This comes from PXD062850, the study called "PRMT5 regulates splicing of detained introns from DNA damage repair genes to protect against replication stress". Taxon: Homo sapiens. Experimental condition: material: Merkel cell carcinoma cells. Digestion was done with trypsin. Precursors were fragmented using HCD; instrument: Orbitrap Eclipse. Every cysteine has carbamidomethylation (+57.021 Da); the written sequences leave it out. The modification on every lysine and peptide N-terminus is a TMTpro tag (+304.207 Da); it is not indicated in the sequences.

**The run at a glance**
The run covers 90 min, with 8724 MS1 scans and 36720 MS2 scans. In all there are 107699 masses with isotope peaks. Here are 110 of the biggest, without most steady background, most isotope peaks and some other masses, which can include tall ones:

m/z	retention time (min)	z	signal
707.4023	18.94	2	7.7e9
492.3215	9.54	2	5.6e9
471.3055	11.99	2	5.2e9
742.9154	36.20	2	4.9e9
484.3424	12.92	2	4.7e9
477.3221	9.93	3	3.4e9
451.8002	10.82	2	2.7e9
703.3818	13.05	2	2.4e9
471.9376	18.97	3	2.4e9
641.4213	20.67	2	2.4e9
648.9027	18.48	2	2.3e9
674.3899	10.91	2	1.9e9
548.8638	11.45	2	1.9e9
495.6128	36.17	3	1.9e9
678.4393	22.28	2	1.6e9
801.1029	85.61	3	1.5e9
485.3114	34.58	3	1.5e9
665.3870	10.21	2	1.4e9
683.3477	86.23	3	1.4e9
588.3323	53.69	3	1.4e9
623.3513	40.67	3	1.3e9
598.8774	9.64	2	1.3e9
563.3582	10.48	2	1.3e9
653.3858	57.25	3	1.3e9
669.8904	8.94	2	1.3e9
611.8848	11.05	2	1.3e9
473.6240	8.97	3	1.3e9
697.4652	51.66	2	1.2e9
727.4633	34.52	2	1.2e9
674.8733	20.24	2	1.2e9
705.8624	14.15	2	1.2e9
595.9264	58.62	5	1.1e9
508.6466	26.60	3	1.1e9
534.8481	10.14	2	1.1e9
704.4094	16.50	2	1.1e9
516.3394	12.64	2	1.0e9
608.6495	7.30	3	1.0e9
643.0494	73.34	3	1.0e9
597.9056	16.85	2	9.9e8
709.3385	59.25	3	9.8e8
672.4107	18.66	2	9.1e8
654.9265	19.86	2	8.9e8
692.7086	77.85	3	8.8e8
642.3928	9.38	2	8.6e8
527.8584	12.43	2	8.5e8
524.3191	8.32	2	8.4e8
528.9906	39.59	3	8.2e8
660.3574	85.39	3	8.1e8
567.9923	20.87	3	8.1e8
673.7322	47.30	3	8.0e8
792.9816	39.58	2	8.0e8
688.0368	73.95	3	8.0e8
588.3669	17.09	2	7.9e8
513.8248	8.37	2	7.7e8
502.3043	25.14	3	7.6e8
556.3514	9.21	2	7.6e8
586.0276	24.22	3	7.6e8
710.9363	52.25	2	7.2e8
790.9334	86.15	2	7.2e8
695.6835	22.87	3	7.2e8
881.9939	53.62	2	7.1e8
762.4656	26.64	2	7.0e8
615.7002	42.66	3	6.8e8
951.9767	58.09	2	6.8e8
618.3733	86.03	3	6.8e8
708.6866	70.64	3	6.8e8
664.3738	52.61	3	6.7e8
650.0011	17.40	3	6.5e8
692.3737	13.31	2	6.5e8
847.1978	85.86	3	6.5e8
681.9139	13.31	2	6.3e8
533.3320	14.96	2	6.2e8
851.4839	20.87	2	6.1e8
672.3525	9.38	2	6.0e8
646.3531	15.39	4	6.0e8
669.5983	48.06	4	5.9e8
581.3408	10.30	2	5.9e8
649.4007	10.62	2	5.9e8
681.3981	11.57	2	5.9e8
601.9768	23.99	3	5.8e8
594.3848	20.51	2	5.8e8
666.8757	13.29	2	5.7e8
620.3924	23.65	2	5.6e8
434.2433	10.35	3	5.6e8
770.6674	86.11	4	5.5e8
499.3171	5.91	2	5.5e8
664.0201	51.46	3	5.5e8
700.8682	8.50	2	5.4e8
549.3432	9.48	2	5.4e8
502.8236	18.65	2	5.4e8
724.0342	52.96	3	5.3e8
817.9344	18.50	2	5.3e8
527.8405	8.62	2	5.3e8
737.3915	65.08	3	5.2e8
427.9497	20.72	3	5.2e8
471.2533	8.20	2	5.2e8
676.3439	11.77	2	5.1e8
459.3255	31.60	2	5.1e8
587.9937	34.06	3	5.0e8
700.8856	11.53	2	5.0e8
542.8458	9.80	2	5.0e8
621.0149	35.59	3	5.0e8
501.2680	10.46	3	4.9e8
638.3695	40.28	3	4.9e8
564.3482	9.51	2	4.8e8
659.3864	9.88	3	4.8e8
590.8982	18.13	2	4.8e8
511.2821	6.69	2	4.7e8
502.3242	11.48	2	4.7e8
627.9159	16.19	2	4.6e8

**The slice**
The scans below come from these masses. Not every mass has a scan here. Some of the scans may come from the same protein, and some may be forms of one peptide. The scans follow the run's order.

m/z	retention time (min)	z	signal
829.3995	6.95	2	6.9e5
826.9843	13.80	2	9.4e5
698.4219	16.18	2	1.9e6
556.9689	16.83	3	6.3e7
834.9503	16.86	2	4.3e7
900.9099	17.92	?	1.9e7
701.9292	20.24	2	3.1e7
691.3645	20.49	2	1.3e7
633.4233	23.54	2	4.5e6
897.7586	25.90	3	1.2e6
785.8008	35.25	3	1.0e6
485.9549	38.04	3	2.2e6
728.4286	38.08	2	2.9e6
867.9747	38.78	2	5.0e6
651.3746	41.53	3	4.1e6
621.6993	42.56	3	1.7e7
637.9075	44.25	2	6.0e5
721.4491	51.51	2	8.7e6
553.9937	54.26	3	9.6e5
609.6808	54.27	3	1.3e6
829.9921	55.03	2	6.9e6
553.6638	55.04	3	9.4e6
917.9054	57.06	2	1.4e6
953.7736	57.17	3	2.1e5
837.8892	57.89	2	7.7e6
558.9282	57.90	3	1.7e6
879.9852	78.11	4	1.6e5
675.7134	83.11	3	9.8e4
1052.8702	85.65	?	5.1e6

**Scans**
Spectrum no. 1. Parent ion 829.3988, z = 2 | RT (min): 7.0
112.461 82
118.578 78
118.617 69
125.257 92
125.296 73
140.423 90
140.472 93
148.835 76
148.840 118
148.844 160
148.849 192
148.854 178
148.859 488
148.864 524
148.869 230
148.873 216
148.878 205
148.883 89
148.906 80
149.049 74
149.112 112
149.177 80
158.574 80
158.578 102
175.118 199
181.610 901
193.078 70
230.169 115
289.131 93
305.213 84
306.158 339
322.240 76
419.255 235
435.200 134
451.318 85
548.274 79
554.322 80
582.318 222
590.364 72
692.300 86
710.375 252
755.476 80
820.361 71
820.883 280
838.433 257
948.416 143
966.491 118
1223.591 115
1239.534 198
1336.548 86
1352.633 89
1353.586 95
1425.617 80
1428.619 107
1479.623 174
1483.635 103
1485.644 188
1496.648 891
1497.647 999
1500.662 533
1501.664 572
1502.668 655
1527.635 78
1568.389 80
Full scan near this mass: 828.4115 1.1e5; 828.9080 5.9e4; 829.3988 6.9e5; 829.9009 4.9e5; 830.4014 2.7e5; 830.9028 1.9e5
Top candidate: NYQQQQEEMR
Match confidence: 99%
Ion assignments:
175.118 y1
289.131 y2-NH3
305.213 whole tag
306.158 y2
419.255 b1
435.200 y3
554.322 a2
582.318 b2
692.300 y5
710.375 b3
820.361 y6
820.883 precursor-NH3++
838.433 b4
948.416 y7
966.491 b5
1223.591 b7
1239.534 y9
1352.633 b8

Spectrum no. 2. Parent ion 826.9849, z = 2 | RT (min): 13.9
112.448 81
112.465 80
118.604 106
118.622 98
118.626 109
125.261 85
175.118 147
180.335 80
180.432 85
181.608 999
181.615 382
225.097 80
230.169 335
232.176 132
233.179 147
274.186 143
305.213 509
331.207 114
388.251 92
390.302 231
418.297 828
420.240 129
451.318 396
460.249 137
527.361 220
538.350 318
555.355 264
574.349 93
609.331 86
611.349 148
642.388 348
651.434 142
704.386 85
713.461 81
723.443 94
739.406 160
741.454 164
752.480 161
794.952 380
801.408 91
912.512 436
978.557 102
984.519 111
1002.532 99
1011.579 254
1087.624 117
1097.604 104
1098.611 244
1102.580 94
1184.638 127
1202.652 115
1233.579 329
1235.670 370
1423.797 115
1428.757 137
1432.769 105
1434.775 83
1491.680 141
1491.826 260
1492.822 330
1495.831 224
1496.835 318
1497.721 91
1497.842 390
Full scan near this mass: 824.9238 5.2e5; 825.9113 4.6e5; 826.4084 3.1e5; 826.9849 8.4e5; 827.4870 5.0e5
Top candidate: LHSVCTLSK
Match confidence: 99%
Ion assignments:
305.213 whole tag
390.302 a1
418.297 b1
451.318 y1
527.361 a2
538.350 y2
555.355 b2
609.331 y8-H2O++
642.388 b3
651.434 y3
713.461 a4
723.443 b4-H2O
741.454 b4
752.480 y4
912.512 y5
984.519 b6-H2O
1002.532 b6
1011.579 y6
1097.604 b7-H2O
1098.611 y7
1184.638 b8-H2O
1202.652 b8
1235.670 y8

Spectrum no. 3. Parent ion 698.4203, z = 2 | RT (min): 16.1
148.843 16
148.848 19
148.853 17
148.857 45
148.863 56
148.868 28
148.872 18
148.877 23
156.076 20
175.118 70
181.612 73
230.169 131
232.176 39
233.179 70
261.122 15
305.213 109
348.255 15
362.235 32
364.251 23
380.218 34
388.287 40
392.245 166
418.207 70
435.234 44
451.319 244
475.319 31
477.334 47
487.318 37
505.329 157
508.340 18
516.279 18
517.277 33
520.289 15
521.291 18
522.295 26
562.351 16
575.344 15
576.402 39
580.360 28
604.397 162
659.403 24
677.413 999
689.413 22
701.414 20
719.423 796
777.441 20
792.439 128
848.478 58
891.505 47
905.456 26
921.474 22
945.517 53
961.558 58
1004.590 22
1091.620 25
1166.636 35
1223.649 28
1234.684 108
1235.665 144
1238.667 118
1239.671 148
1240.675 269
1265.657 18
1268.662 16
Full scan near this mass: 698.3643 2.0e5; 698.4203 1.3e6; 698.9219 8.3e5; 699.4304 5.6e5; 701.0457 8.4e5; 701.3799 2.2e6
Top candidate: no confident match

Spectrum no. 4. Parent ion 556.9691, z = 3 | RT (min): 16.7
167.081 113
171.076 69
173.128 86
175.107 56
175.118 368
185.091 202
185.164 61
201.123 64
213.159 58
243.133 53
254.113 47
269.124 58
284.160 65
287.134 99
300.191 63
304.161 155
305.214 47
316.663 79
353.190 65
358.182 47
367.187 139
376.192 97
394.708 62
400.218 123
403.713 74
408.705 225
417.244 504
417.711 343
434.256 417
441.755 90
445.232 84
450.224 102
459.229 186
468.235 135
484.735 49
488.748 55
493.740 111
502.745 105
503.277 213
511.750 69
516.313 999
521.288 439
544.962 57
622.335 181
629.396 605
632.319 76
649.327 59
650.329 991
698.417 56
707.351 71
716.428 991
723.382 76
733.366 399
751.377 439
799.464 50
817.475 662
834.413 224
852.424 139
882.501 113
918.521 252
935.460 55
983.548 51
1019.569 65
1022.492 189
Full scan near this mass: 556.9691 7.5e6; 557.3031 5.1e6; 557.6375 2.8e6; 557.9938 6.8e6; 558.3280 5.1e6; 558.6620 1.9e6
Top candidate: ESETTTSLVLER
Match confidence: 99%
Ion assignments:
173.128 internal SL-CO
175.118 y1
185.164 internal LV-CO
201.123 internal SL
213.159 internal LV
243.133 internal LE
287.134 y2-NH3
300.191 internal SLV
304.161 y2
305.214 whole tag
400.218 y3-NH3
417.244 y3
434.256 b1
503.277 b2-H2O
516.313 y4
521.288 b2
622.335 a3
629.396 y5
632.319 b3-H2O
650.329 b3
698.417 y6-H2O
716.428 y6
723.382 a4
733.366 b4-H2O
751.377 b4
799.464 y7-H2O
817.475 y7
834.413 b5-H2O
852.424 b5
918.521 y8
935.460 b6-H2O
1019.569 y9
1022.492 b7-H2O

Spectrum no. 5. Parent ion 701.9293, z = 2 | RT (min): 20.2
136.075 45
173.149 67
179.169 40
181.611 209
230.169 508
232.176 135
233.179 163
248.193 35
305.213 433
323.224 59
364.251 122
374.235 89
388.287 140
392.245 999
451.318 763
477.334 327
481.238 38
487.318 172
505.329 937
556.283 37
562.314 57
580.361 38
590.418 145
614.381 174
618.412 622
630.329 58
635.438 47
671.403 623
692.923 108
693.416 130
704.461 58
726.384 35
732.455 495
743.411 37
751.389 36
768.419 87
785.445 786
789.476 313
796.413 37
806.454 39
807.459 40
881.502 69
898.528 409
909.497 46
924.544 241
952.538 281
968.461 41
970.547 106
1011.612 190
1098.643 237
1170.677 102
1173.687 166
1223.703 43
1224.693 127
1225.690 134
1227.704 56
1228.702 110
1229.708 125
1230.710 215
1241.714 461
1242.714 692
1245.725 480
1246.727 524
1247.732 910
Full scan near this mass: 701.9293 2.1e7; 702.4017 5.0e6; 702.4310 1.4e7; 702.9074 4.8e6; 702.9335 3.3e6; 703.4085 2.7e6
Top candidate: SIINGYK
Match confidence: 99%
Ion assignments:
136.075 imm. Y
305.213 whole tag
364.251 a1
392.245 b1
451.318 y1
477.334 a2
487.318 b2-H2O
505.329 b2
590.418 a3
614.381 y2
618.412 b3
671.403 y3
692.923 precursor-H2O++
693.416 precursor-NH3++
704.461 a4
732.455 b4
768.419 y4-NH3
785.445 y4
789.476 b5
881.502 y5-NH3
898.528 y5
924.544 a6
952.538 b6
1011.612 y6

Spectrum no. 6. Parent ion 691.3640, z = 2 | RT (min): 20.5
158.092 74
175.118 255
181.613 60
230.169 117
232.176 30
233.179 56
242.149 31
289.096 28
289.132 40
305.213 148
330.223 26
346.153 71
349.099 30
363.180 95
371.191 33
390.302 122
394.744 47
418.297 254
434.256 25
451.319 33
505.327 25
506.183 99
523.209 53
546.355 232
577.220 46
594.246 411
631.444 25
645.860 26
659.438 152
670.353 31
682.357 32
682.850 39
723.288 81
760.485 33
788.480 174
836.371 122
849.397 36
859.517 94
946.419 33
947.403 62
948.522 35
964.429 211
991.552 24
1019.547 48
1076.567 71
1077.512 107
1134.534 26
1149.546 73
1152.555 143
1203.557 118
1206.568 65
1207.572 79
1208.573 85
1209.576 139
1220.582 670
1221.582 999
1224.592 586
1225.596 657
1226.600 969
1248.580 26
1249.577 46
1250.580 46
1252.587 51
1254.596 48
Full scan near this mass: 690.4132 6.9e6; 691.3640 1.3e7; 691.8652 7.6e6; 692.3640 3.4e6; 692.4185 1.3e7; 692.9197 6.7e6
Top candidate: LQLEACGMR
Match confidence: 99%
Ion assignments:
158.092 y1-NH3
175.118 y1
289.096 internal ACG
289.132 y2-NH3
305.213 whole tag
346.153 y3-NH3
349.099 internal CGM
363.180 y3
371.191 internal QLE
390.302 a1
418.297 b1
506.183 y4-NH3
523.209 y4
546.355 b2
577.220 y5-NH3
594.246 y5
631.444 a3
659.438 b3
682.357 precursor-H2O++
682.850 precursor-NH3++
723.288 y6
760.485 a4
788.480 b4
836.371 y7
859.517 b5
946.419 y8-H2O
947.403 y8-NH3
964.429 y8
991.552 a6
1019.547 b6
1076.567 b7

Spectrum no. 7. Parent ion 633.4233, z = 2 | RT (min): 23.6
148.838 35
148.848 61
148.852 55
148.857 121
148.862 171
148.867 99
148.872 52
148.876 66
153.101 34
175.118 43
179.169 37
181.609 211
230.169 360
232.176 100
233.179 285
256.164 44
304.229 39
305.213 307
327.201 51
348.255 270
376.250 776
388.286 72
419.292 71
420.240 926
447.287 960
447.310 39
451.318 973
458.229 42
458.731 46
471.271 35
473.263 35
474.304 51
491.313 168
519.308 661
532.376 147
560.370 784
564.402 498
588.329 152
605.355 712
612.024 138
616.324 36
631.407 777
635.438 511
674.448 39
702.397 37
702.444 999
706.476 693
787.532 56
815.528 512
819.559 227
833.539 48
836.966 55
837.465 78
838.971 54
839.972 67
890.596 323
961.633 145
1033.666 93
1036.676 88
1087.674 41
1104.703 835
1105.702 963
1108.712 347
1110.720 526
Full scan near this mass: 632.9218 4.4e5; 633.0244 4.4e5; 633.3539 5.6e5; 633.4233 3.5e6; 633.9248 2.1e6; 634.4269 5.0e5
Top candidate: LAAAALK
Match confidence: 10%
Competing matches: AAALALK (confidence 10%); AALALAK (confidence 5%)
Ion assignments (first sequence):
256.164 internal AAL
305.213 whole tag
327.201 internal AAAL
451.318 y1
532.376 a3
560.370 b3
564.402 y2
631.407 b4
635.438 y3
674.448 a5
702.444 b5
706.476 y4
787.532 a6
815.528 b6

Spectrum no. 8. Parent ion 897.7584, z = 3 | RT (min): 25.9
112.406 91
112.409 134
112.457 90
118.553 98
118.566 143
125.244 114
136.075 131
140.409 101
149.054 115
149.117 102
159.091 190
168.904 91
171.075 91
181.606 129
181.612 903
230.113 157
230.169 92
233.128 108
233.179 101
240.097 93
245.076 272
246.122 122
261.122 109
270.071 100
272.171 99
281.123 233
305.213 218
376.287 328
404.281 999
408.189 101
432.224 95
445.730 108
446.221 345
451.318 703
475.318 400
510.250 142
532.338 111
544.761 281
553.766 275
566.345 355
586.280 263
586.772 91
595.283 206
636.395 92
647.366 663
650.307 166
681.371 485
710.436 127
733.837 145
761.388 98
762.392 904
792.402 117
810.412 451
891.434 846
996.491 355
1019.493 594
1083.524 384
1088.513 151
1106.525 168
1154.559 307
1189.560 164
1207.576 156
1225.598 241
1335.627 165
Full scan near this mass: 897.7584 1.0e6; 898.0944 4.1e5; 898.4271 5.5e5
Top candidate: VAGDDEQSTQMAASWEDDK
Match confidence: 99%
Ion assignments:
159.091 imm. W
230.113 internal TQ
245.076 internal DE
305.213 whole tag
376.287 a1
404.281 b1
451.318 y1
475.318 b2
532.338 b3
566.345 y2
647.366 b4
681.371 y3
762.392 b5
792.402 y4-H2O
810.412 y4
891.434 b6
996.491 y5
1019.493 b7
1083.524 y6
1088.513 b8-H2O
1106.525 b8
1154.559 y7
1189.560 b9-H2O
1207.576 b9
1225.598 y8
1335.627 b10

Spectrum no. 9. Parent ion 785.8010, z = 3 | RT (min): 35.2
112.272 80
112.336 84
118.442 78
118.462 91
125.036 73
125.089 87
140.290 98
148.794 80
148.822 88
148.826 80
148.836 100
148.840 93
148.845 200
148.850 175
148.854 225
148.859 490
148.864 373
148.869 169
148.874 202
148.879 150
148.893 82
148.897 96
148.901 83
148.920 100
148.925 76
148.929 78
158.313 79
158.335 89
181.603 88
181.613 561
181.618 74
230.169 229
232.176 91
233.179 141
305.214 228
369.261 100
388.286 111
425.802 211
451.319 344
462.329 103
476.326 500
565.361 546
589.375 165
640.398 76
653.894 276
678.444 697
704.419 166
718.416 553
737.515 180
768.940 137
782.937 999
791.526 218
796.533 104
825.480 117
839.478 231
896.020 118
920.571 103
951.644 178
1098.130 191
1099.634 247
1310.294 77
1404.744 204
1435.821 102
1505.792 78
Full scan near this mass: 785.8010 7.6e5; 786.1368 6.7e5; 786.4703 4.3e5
Top candidate: KLTPEEEEILNK
Match confidence: 99%
Ion assignments:
305.214 whole tag
369.261 b1++
425.802 b2++
451.319 y1
476.326 b3++
565.361 y2
589.375 b5++
653.894 b6++
678.444 y3
718.416 b7++
737.515 b1
782.937 b8++
791.526 y4
839.478 b9++
896.020 b10++
920.571 y5
951.644 b3
1404.744 y9
1435.821 b7
1505.792 y10

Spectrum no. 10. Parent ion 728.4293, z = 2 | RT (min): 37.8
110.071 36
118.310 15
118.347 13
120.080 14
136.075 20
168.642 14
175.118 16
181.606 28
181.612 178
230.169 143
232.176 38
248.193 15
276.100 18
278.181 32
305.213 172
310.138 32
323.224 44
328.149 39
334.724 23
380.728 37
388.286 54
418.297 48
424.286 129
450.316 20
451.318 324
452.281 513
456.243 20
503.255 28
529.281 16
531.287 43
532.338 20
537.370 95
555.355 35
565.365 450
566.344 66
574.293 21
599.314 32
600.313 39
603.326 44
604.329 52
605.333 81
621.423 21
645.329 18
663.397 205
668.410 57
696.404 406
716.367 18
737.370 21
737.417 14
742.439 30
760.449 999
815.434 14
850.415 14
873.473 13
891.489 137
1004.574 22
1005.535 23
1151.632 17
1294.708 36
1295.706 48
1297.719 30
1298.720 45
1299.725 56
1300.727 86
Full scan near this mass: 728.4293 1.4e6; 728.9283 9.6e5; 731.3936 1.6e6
Top candidate: FIMPPDK
Match confidence: 99%
Ion assignments:
120.080 imm. F
305.213 whole tag
310.138 internal PPD
380.728 y4++
424.286 a1
451.318 y1
452.281 b1
537.370 a2
565.365 b2
566.344 y2
663.397 y3
668.410 a3
696.404 b3
742.439 y4-H2O
760.449 y4
873.473 y5-H2O
891.489 y5
1004.574 y6
1005.535 b6

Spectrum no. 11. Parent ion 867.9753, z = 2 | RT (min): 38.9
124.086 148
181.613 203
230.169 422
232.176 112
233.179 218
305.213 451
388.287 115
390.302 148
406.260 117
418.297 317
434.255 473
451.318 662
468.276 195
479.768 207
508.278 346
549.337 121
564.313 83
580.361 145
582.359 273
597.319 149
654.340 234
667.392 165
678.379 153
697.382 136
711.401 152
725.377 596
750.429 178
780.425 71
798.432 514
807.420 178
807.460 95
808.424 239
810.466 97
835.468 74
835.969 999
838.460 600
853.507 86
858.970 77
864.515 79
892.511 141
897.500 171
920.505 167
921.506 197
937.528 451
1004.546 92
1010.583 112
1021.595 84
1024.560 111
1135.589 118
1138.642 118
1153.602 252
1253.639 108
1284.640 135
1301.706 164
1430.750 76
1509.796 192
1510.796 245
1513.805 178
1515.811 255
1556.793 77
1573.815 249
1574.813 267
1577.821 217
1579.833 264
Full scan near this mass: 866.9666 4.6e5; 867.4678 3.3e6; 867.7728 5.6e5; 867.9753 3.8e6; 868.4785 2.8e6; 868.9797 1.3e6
Top candidate: EYGALVSEMK
Match confidence: 90%
Ion assignments:
305.213 whole tag
406.260 a1
434.255 b1
451.318 y1
582.359 y2
597.319 b2
654.340 b3
697.382 a4
711.401 y3
725.377 b4
780.425 y4-H2O
798.432 y4
810.466 a5
838.460 b5
858.970 precursor-H2O++
897.500 y5
937.528 b6
1010.583 y6
1024.560 b7
1135.589 b8-H2O
1138.642 y8
1153.602 b8
1284.640 b9
1301.706 y9

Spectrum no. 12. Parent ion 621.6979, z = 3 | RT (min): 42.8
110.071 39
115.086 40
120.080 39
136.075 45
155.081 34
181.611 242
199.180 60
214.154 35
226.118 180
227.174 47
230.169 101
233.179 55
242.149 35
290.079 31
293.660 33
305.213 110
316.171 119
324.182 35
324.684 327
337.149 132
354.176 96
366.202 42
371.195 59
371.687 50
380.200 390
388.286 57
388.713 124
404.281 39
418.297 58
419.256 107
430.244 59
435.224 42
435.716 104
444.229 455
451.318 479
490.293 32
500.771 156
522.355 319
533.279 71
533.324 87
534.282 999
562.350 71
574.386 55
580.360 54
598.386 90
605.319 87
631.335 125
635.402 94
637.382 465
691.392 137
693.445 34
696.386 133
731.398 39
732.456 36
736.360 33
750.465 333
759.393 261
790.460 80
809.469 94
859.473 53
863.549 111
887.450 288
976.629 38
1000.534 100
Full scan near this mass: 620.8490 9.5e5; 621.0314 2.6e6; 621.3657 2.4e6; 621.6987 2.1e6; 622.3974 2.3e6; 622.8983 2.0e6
Top candidate: NDPQQLLLDAK
Match confidence: 99%
Ion assignments:
199.180 internal LL-CO
214.154 internal QL-CO
226.118 internal PQ
227.174 internal LL
242.149 internal QL
305.213 whole tag
354.176 internal PQQ
419.256 b1
451.318 y1
522.355 y2
534.282 b2
631.335 b3
637.382 y3
731.398 a4
732.456 y4-H2O
750.465 y4
759.393 b4
863.549 y5
887.450 b5
976.629 y6
1000.534 b6

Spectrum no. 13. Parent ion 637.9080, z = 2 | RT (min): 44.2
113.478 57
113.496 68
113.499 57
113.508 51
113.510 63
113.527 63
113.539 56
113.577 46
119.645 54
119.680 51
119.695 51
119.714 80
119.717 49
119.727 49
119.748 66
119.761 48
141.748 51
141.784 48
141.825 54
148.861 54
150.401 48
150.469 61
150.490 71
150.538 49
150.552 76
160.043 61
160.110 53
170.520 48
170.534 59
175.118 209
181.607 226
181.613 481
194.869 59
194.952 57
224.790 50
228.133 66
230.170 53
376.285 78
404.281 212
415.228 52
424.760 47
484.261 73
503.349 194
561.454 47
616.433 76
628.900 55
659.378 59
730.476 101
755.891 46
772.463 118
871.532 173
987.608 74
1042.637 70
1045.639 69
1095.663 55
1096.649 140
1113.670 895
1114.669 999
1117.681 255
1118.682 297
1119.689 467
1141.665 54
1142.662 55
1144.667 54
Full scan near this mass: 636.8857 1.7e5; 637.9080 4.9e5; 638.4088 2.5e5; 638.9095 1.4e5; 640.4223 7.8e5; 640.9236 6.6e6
Top candidate: VVINISGLR
Match confidence: 99%
Ion assignments:
175.118 y1
376.285 a1
404.281 b1
415.228 y4-NH3
503.349 b2
616.433 b3
628.900 precursor-H2O++
659.378 y6
730.476 b4
772.463 y7
871.532 y8
987.608 b7

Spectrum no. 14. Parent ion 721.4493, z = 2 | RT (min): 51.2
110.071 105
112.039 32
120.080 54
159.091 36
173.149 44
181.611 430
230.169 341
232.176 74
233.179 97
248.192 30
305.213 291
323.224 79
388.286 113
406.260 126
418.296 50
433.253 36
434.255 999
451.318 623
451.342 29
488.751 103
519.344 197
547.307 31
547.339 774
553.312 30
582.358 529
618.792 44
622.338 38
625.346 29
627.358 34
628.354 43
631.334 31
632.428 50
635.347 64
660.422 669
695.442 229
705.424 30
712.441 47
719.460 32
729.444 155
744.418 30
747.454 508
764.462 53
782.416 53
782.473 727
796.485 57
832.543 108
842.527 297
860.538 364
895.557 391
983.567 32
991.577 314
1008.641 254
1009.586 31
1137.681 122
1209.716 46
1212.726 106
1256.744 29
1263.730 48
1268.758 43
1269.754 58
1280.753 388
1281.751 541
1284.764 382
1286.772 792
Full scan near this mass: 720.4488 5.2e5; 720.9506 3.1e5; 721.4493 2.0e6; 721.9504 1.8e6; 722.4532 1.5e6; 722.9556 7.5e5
Top candidate: EIISLMK
Match confidence: 99%
Ion assignments:
305.213 whole tag
406.260 a1
434.255 b1
451.318 y1
519.344 a2
547.339 b2
582.358 y2
632.428 a3
660.422 b3
695.442 y3
712.441 precursor-H2O++
719.460 a4
729.444 b4-H2O
747.454 b4
764.462 y4-H2O
782.473 y4
832.543 a5
842.527 b5-H2O
860.538 b5
895.557 y5
991.577 b6
1008.641 y6

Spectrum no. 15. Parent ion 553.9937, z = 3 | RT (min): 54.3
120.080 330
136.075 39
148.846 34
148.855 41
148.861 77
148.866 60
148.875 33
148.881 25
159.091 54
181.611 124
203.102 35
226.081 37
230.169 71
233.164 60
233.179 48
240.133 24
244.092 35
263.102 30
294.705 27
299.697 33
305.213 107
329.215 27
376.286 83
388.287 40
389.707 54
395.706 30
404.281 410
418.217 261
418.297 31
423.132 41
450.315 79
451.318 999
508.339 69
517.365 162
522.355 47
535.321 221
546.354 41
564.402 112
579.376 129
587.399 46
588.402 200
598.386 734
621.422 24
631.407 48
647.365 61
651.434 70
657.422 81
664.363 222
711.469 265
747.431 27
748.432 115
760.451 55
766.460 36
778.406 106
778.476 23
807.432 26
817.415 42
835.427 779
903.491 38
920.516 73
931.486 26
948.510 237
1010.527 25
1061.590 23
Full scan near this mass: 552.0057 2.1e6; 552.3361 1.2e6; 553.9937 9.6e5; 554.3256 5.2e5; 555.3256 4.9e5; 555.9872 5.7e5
Top candidate: VMENGLLFK via the M+1 peak
Match confidence: 90%
Ion assignments:
120.080 imm. F
226.081 internal EN-H2O
244.092 internal EN
299.697 y2++
305.213 whole tag
376.286 a1
404.281 b1
451.318 y1
535.321 b2
598.386 y2
664.363 b3
711.469 y3
778.406 b4
807.432 a5
817.415 b5-H2O
835.427 b5
920.516 a6
931.486 b6-NH3
948.510 b6
1061.590 b7

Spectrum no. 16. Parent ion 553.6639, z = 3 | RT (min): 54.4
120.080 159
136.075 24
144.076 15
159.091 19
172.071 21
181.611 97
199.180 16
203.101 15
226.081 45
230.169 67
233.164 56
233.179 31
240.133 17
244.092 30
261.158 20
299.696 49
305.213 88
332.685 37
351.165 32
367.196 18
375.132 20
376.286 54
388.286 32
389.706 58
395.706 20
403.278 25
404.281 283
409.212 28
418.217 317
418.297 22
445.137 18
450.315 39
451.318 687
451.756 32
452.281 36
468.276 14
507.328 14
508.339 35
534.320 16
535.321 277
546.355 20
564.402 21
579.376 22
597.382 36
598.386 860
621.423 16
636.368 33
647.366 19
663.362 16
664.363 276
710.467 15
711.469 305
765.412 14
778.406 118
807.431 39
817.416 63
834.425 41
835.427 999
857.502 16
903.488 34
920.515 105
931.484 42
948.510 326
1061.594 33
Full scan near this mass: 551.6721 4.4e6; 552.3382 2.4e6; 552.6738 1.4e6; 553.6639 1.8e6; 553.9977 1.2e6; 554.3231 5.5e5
Top candidate: VMENGLLFK
Match confidence: 99%
Ion assignments:
120.080 imm. F
144.076 internal NG-CO
172.071 internal NG
226.081 internal EN-H2O
233.164 internal LF-CO
244.092 internal EN
261.158 internal LF
299.696 y2++
305.213 whole tag
375.132 internal MEN
376.286 a1
404.281 b1
451.318 y1
507.328 a2
535.321 b2
598.386 y2
636.368 a3
664.363 b3
711.469 y3
778.406 b4
807.431 a5
817.416 b5-H2O
835.427 b5
920.515 a6
931.484 b6-NH3
948.510 b6
1061.594 b7

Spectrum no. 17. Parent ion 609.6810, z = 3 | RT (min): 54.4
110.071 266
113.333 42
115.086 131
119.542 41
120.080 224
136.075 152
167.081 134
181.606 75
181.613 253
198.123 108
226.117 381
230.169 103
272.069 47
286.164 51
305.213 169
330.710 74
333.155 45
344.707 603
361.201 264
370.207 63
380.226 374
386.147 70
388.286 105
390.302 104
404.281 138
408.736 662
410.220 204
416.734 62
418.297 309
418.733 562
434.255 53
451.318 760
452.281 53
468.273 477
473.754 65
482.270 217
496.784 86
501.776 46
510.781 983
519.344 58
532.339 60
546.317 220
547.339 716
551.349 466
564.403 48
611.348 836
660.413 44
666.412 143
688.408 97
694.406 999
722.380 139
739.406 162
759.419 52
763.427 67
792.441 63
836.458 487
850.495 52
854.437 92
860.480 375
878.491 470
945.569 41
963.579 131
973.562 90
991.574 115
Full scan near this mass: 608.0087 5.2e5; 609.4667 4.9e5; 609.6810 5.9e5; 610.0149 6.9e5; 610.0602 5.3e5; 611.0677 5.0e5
Top candidate: LEFPSLPQCK
Match confidence: 99%
Ion assignments:
120.080 imm. F
198.123 internal PQ-CO
226.117 internal PQ
305.213 whole tag
370.207 y3++
386.147 internal PQC
390.302 a1
410.220 y4-NH3++
418.297 b1
418.733 y4++
451.318 y1
519.344 a2
547.339 b2
611.348 y2
666.412 a3
694.406 b3
722.380 y3-NH3
739.406 y3
836.458 y4
850.495 a5
860.480 b5-H2O
878.491 b5
963.579 a6
973.562 b6-H2O
991.574 b6

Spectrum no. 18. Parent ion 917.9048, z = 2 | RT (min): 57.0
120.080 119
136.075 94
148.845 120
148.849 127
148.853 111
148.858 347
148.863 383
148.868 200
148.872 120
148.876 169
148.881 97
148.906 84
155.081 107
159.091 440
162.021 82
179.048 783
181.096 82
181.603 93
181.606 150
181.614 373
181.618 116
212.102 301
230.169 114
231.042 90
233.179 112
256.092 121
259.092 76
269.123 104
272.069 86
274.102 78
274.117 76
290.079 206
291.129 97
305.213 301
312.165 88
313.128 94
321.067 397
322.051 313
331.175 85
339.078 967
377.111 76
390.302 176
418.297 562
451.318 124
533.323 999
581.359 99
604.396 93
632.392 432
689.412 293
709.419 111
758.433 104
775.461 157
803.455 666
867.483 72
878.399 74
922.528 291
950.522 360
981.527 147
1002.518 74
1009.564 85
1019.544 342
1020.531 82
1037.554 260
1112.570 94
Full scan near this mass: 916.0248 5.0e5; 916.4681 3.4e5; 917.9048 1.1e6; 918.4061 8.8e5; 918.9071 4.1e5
Top candidate: LDVGNFSWGSECC
Match confidence: 99%
Ion assignments:
120.080 imm. F
159.091 imm. W
179.048 y1
256.092 internal GSE-H2O
272.069 internal EC-H2O
274.102 internal GSE
274.117 internal SW
290.079 internal EC
305.213 whole tag
321.067 y2-H2O
339.078 y2
377.111 internal SEC
390.302 a1
418.297 b1
533.323 b2
604.396 a3
632.392 b3
689.412 b4
775.461 a5
803.455 b5
922.528 a6
950.522 b6
1009.564 a7
1019.544 b7-H2O
1020.531 b7-NH3
1037.554 b7

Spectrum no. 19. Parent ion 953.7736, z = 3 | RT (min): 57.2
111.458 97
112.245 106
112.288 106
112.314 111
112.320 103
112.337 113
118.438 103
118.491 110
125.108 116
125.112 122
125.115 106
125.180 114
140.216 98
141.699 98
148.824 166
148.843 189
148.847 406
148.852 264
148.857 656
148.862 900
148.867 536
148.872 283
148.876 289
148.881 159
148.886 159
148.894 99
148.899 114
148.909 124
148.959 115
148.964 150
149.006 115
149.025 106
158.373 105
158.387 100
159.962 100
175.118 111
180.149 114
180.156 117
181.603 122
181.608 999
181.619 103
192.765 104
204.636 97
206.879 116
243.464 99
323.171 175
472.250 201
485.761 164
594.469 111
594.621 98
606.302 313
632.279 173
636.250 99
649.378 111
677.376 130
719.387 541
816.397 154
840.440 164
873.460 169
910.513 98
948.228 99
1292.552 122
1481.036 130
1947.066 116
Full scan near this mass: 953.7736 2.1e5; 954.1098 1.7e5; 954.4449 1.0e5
Top candidate: ADDLPGPAFESYESMELACPAER
Match confidence: 90%
Ion assignments:
175.118 y1
472.250 y4
606.302 b3
632.279 y5
719.387 b4
816.397 y7
873.460 b6
1292.552 y11

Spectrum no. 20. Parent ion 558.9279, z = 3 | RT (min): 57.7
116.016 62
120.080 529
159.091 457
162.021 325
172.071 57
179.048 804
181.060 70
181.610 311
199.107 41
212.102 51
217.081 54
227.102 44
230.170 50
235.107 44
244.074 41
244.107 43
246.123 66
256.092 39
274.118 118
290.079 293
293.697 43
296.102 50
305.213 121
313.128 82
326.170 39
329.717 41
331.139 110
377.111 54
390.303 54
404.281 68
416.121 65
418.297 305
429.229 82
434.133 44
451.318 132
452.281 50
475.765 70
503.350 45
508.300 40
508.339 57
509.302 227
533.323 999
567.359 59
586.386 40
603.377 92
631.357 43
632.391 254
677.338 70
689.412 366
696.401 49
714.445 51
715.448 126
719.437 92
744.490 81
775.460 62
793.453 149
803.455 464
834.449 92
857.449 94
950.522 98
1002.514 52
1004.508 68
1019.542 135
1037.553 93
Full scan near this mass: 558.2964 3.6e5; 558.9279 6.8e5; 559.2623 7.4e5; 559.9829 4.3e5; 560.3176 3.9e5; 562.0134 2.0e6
Relative to scan 18, the neutral mass is about 160.03 Da lighter. Recurring here: scan 18's b1, b2, b3, b4, b5, b6, b7 and y1.
Top candidate: LDVGNFSWGSEC
Match confidence: 99%
Ion assignments:
120.080 imm. F
159.091 imm. W
172.071 internal GN
179.048 y1
217.081 internal SE
235.107 internal FS
244.107 internal WG
246.123 internal SW-CO
274.118 internal SW
290.079 y2-H2O
305.213 whole tag
313.128 internal SWG-H2O
331.139 internal SWG
377.111 y3-H2O
390.303 a1
418.297 b1
434.133 y4-H2O
533.323 b2
632.391 b3
689.412 b4
775.460 a5
803.455 b5
950.522 b6
1019.542 b7-H2O
1037.553 b7

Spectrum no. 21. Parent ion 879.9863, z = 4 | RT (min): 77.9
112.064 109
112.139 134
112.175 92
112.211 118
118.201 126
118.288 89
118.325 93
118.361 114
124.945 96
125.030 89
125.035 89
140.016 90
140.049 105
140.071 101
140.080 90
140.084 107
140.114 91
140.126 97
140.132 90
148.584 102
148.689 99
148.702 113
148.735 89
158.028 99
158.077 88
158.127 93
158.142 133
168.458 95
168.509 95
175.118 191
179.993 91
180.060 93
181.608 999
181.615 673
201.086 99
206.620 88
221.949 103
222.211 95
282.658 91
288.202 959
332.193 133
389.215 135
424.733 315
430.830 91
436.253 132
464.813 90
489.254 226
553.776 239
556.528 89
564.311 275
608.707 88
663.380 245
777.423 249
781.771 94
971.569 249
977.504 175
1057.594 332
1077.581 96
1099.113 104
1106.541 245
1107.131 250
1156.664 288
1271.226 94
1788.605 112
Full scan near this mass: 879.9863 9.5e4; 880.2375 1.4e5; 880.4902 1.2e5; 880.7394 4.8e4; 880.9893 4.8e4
Top candidate: MQVNAEEVVVGDLVEIKGGDRVPADLR
Match confidence: 90%
Ion assignments:
175.118 y1
288.202 y2
436.253 b1
564.311 b2
663.380 b3
777.423 b4
971.569 y15++
977.504 b6
1057.594 y17++
1106.541 b7
1107.131 y18++
1156.664 y19++

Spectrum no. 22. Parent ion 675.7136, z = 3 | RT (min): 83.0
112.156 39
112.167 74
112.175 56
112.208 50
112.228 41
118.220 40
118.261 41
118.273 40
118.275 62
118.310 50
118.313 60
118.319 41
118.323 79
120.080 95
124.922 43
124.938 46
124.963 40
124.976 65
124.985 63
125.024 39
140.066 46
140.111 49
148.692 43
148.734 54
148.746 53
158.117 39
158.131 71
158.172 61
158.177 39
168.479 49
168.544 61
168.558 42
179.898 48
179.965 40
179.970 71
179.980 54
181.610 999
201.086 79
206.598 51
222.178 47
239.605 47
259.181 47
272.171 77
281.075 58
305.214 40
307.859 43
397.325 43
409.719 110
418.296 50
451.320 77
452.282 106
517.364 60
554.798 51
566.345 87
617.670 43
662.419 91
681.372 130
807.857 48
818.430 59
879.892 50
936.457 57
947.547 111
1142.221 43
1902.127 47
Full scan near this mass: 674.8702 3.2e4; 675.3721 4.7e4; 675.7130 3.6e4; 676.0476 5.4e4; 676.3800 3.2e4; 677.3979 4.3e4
Top candidate: FPLVADLFHDDK
Match confidence: 99%
Ion assignments:
120.080 imm. F
305.214 whole tag
409.719 y4++
451.320 y1
452.282 b1
566.345 y2
662.419 b3
681.372 y3
818.430 y4
947.547 b6

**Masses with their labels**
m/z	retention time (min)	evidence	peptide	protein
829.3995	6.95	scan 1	NYQQQQEEMR	BEND5
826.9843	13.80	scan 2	LHSVCTLSK	UMPS
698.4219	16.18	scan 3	unknown	-
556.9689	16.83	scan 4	ESETTTSLVLER	SSBP1
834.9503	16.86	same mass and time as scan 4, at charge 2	ESETTTSLVLER	SSBP1
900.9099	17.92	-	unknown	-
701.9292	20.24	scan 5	SIINGYK	RPLP0P6 (or a close relative)
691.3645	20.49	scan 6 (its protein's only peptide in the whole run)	LQLEACGMR	GOLPH3 (rests on one peptide)
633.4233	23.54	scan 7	LAAAALK (only a guess)	-
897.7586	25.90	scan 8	VAGDDEQSTQMAASWEDDK	UBXN4
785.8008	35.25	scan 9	KLTPEEEEILNK	RPS8
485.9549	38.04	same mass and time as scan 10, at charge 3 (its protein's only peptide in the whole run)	FIMPPDK	CBLL1 (rests on one peptide)
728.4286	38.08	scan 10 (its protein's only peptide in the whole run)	FIMPPDK	CBLL1 (rests on one peptide)
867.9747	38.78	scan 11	EYGALVSEMK	BEND5
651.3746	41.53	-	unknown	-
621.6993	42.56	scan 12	NDPQQLLLDAK	MYO5B
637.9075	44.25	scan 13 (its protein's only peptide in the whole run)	VVINISGLR	KCNA1 (or a close relative) (rests on one peptide)
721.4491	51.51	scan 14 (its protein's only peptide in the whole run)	EIISLMK	RIPK1 (rests on one peptide)
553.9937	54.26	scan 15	VMENGLLFK via the M+1 peak	GPD1L
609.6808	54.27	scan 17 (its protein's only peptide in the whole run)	LEFPSLPQCK	STYX (rests on one peptide)
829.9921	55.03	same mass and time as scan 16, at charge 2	VMENGLLFK	GPD1L
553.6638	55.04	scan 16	VMENGLLFK	GPD1L
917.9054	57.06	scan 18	LDVGNFSWGSECC	RPS8
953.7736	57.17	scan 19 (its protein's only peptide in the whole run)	ADDLPGPAFESYESMELACPAER	KLHDC2 (rests on one peptide)
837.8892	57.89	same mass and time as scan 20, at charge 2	LDVGNFSWGSEC	RPS8
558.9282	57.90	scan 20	LDVGNFSWGSEC	RPS8
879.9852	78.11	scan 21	MQVNAEEVVVGDLVEIKGGDRVPADLR	ATP1A3
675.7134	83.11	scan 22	FPLVADLFHDDK	MYO5B
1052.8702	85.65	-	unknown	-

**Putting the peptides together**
- Scans 1 and 11: 2 peptides of BEN domain-containing protein 5 (BEND5, Q7L4P6). These scans cover residues 189-198 and 220-229 of its 421 residues.
- Scans 9, 18 and 20: 3 peptides of Small ribosomal subunit protein eS8 (RPS8, P62241). These scans cover residues 60-72 and 128-139 of its 208 residues.
- Scans 12 and 22: 2 peptides of Unconventional myosin-Vb (MYO5B, Q9ULV0). These scans cover residues 585-596 and 1805-1815 of its 1848 residues.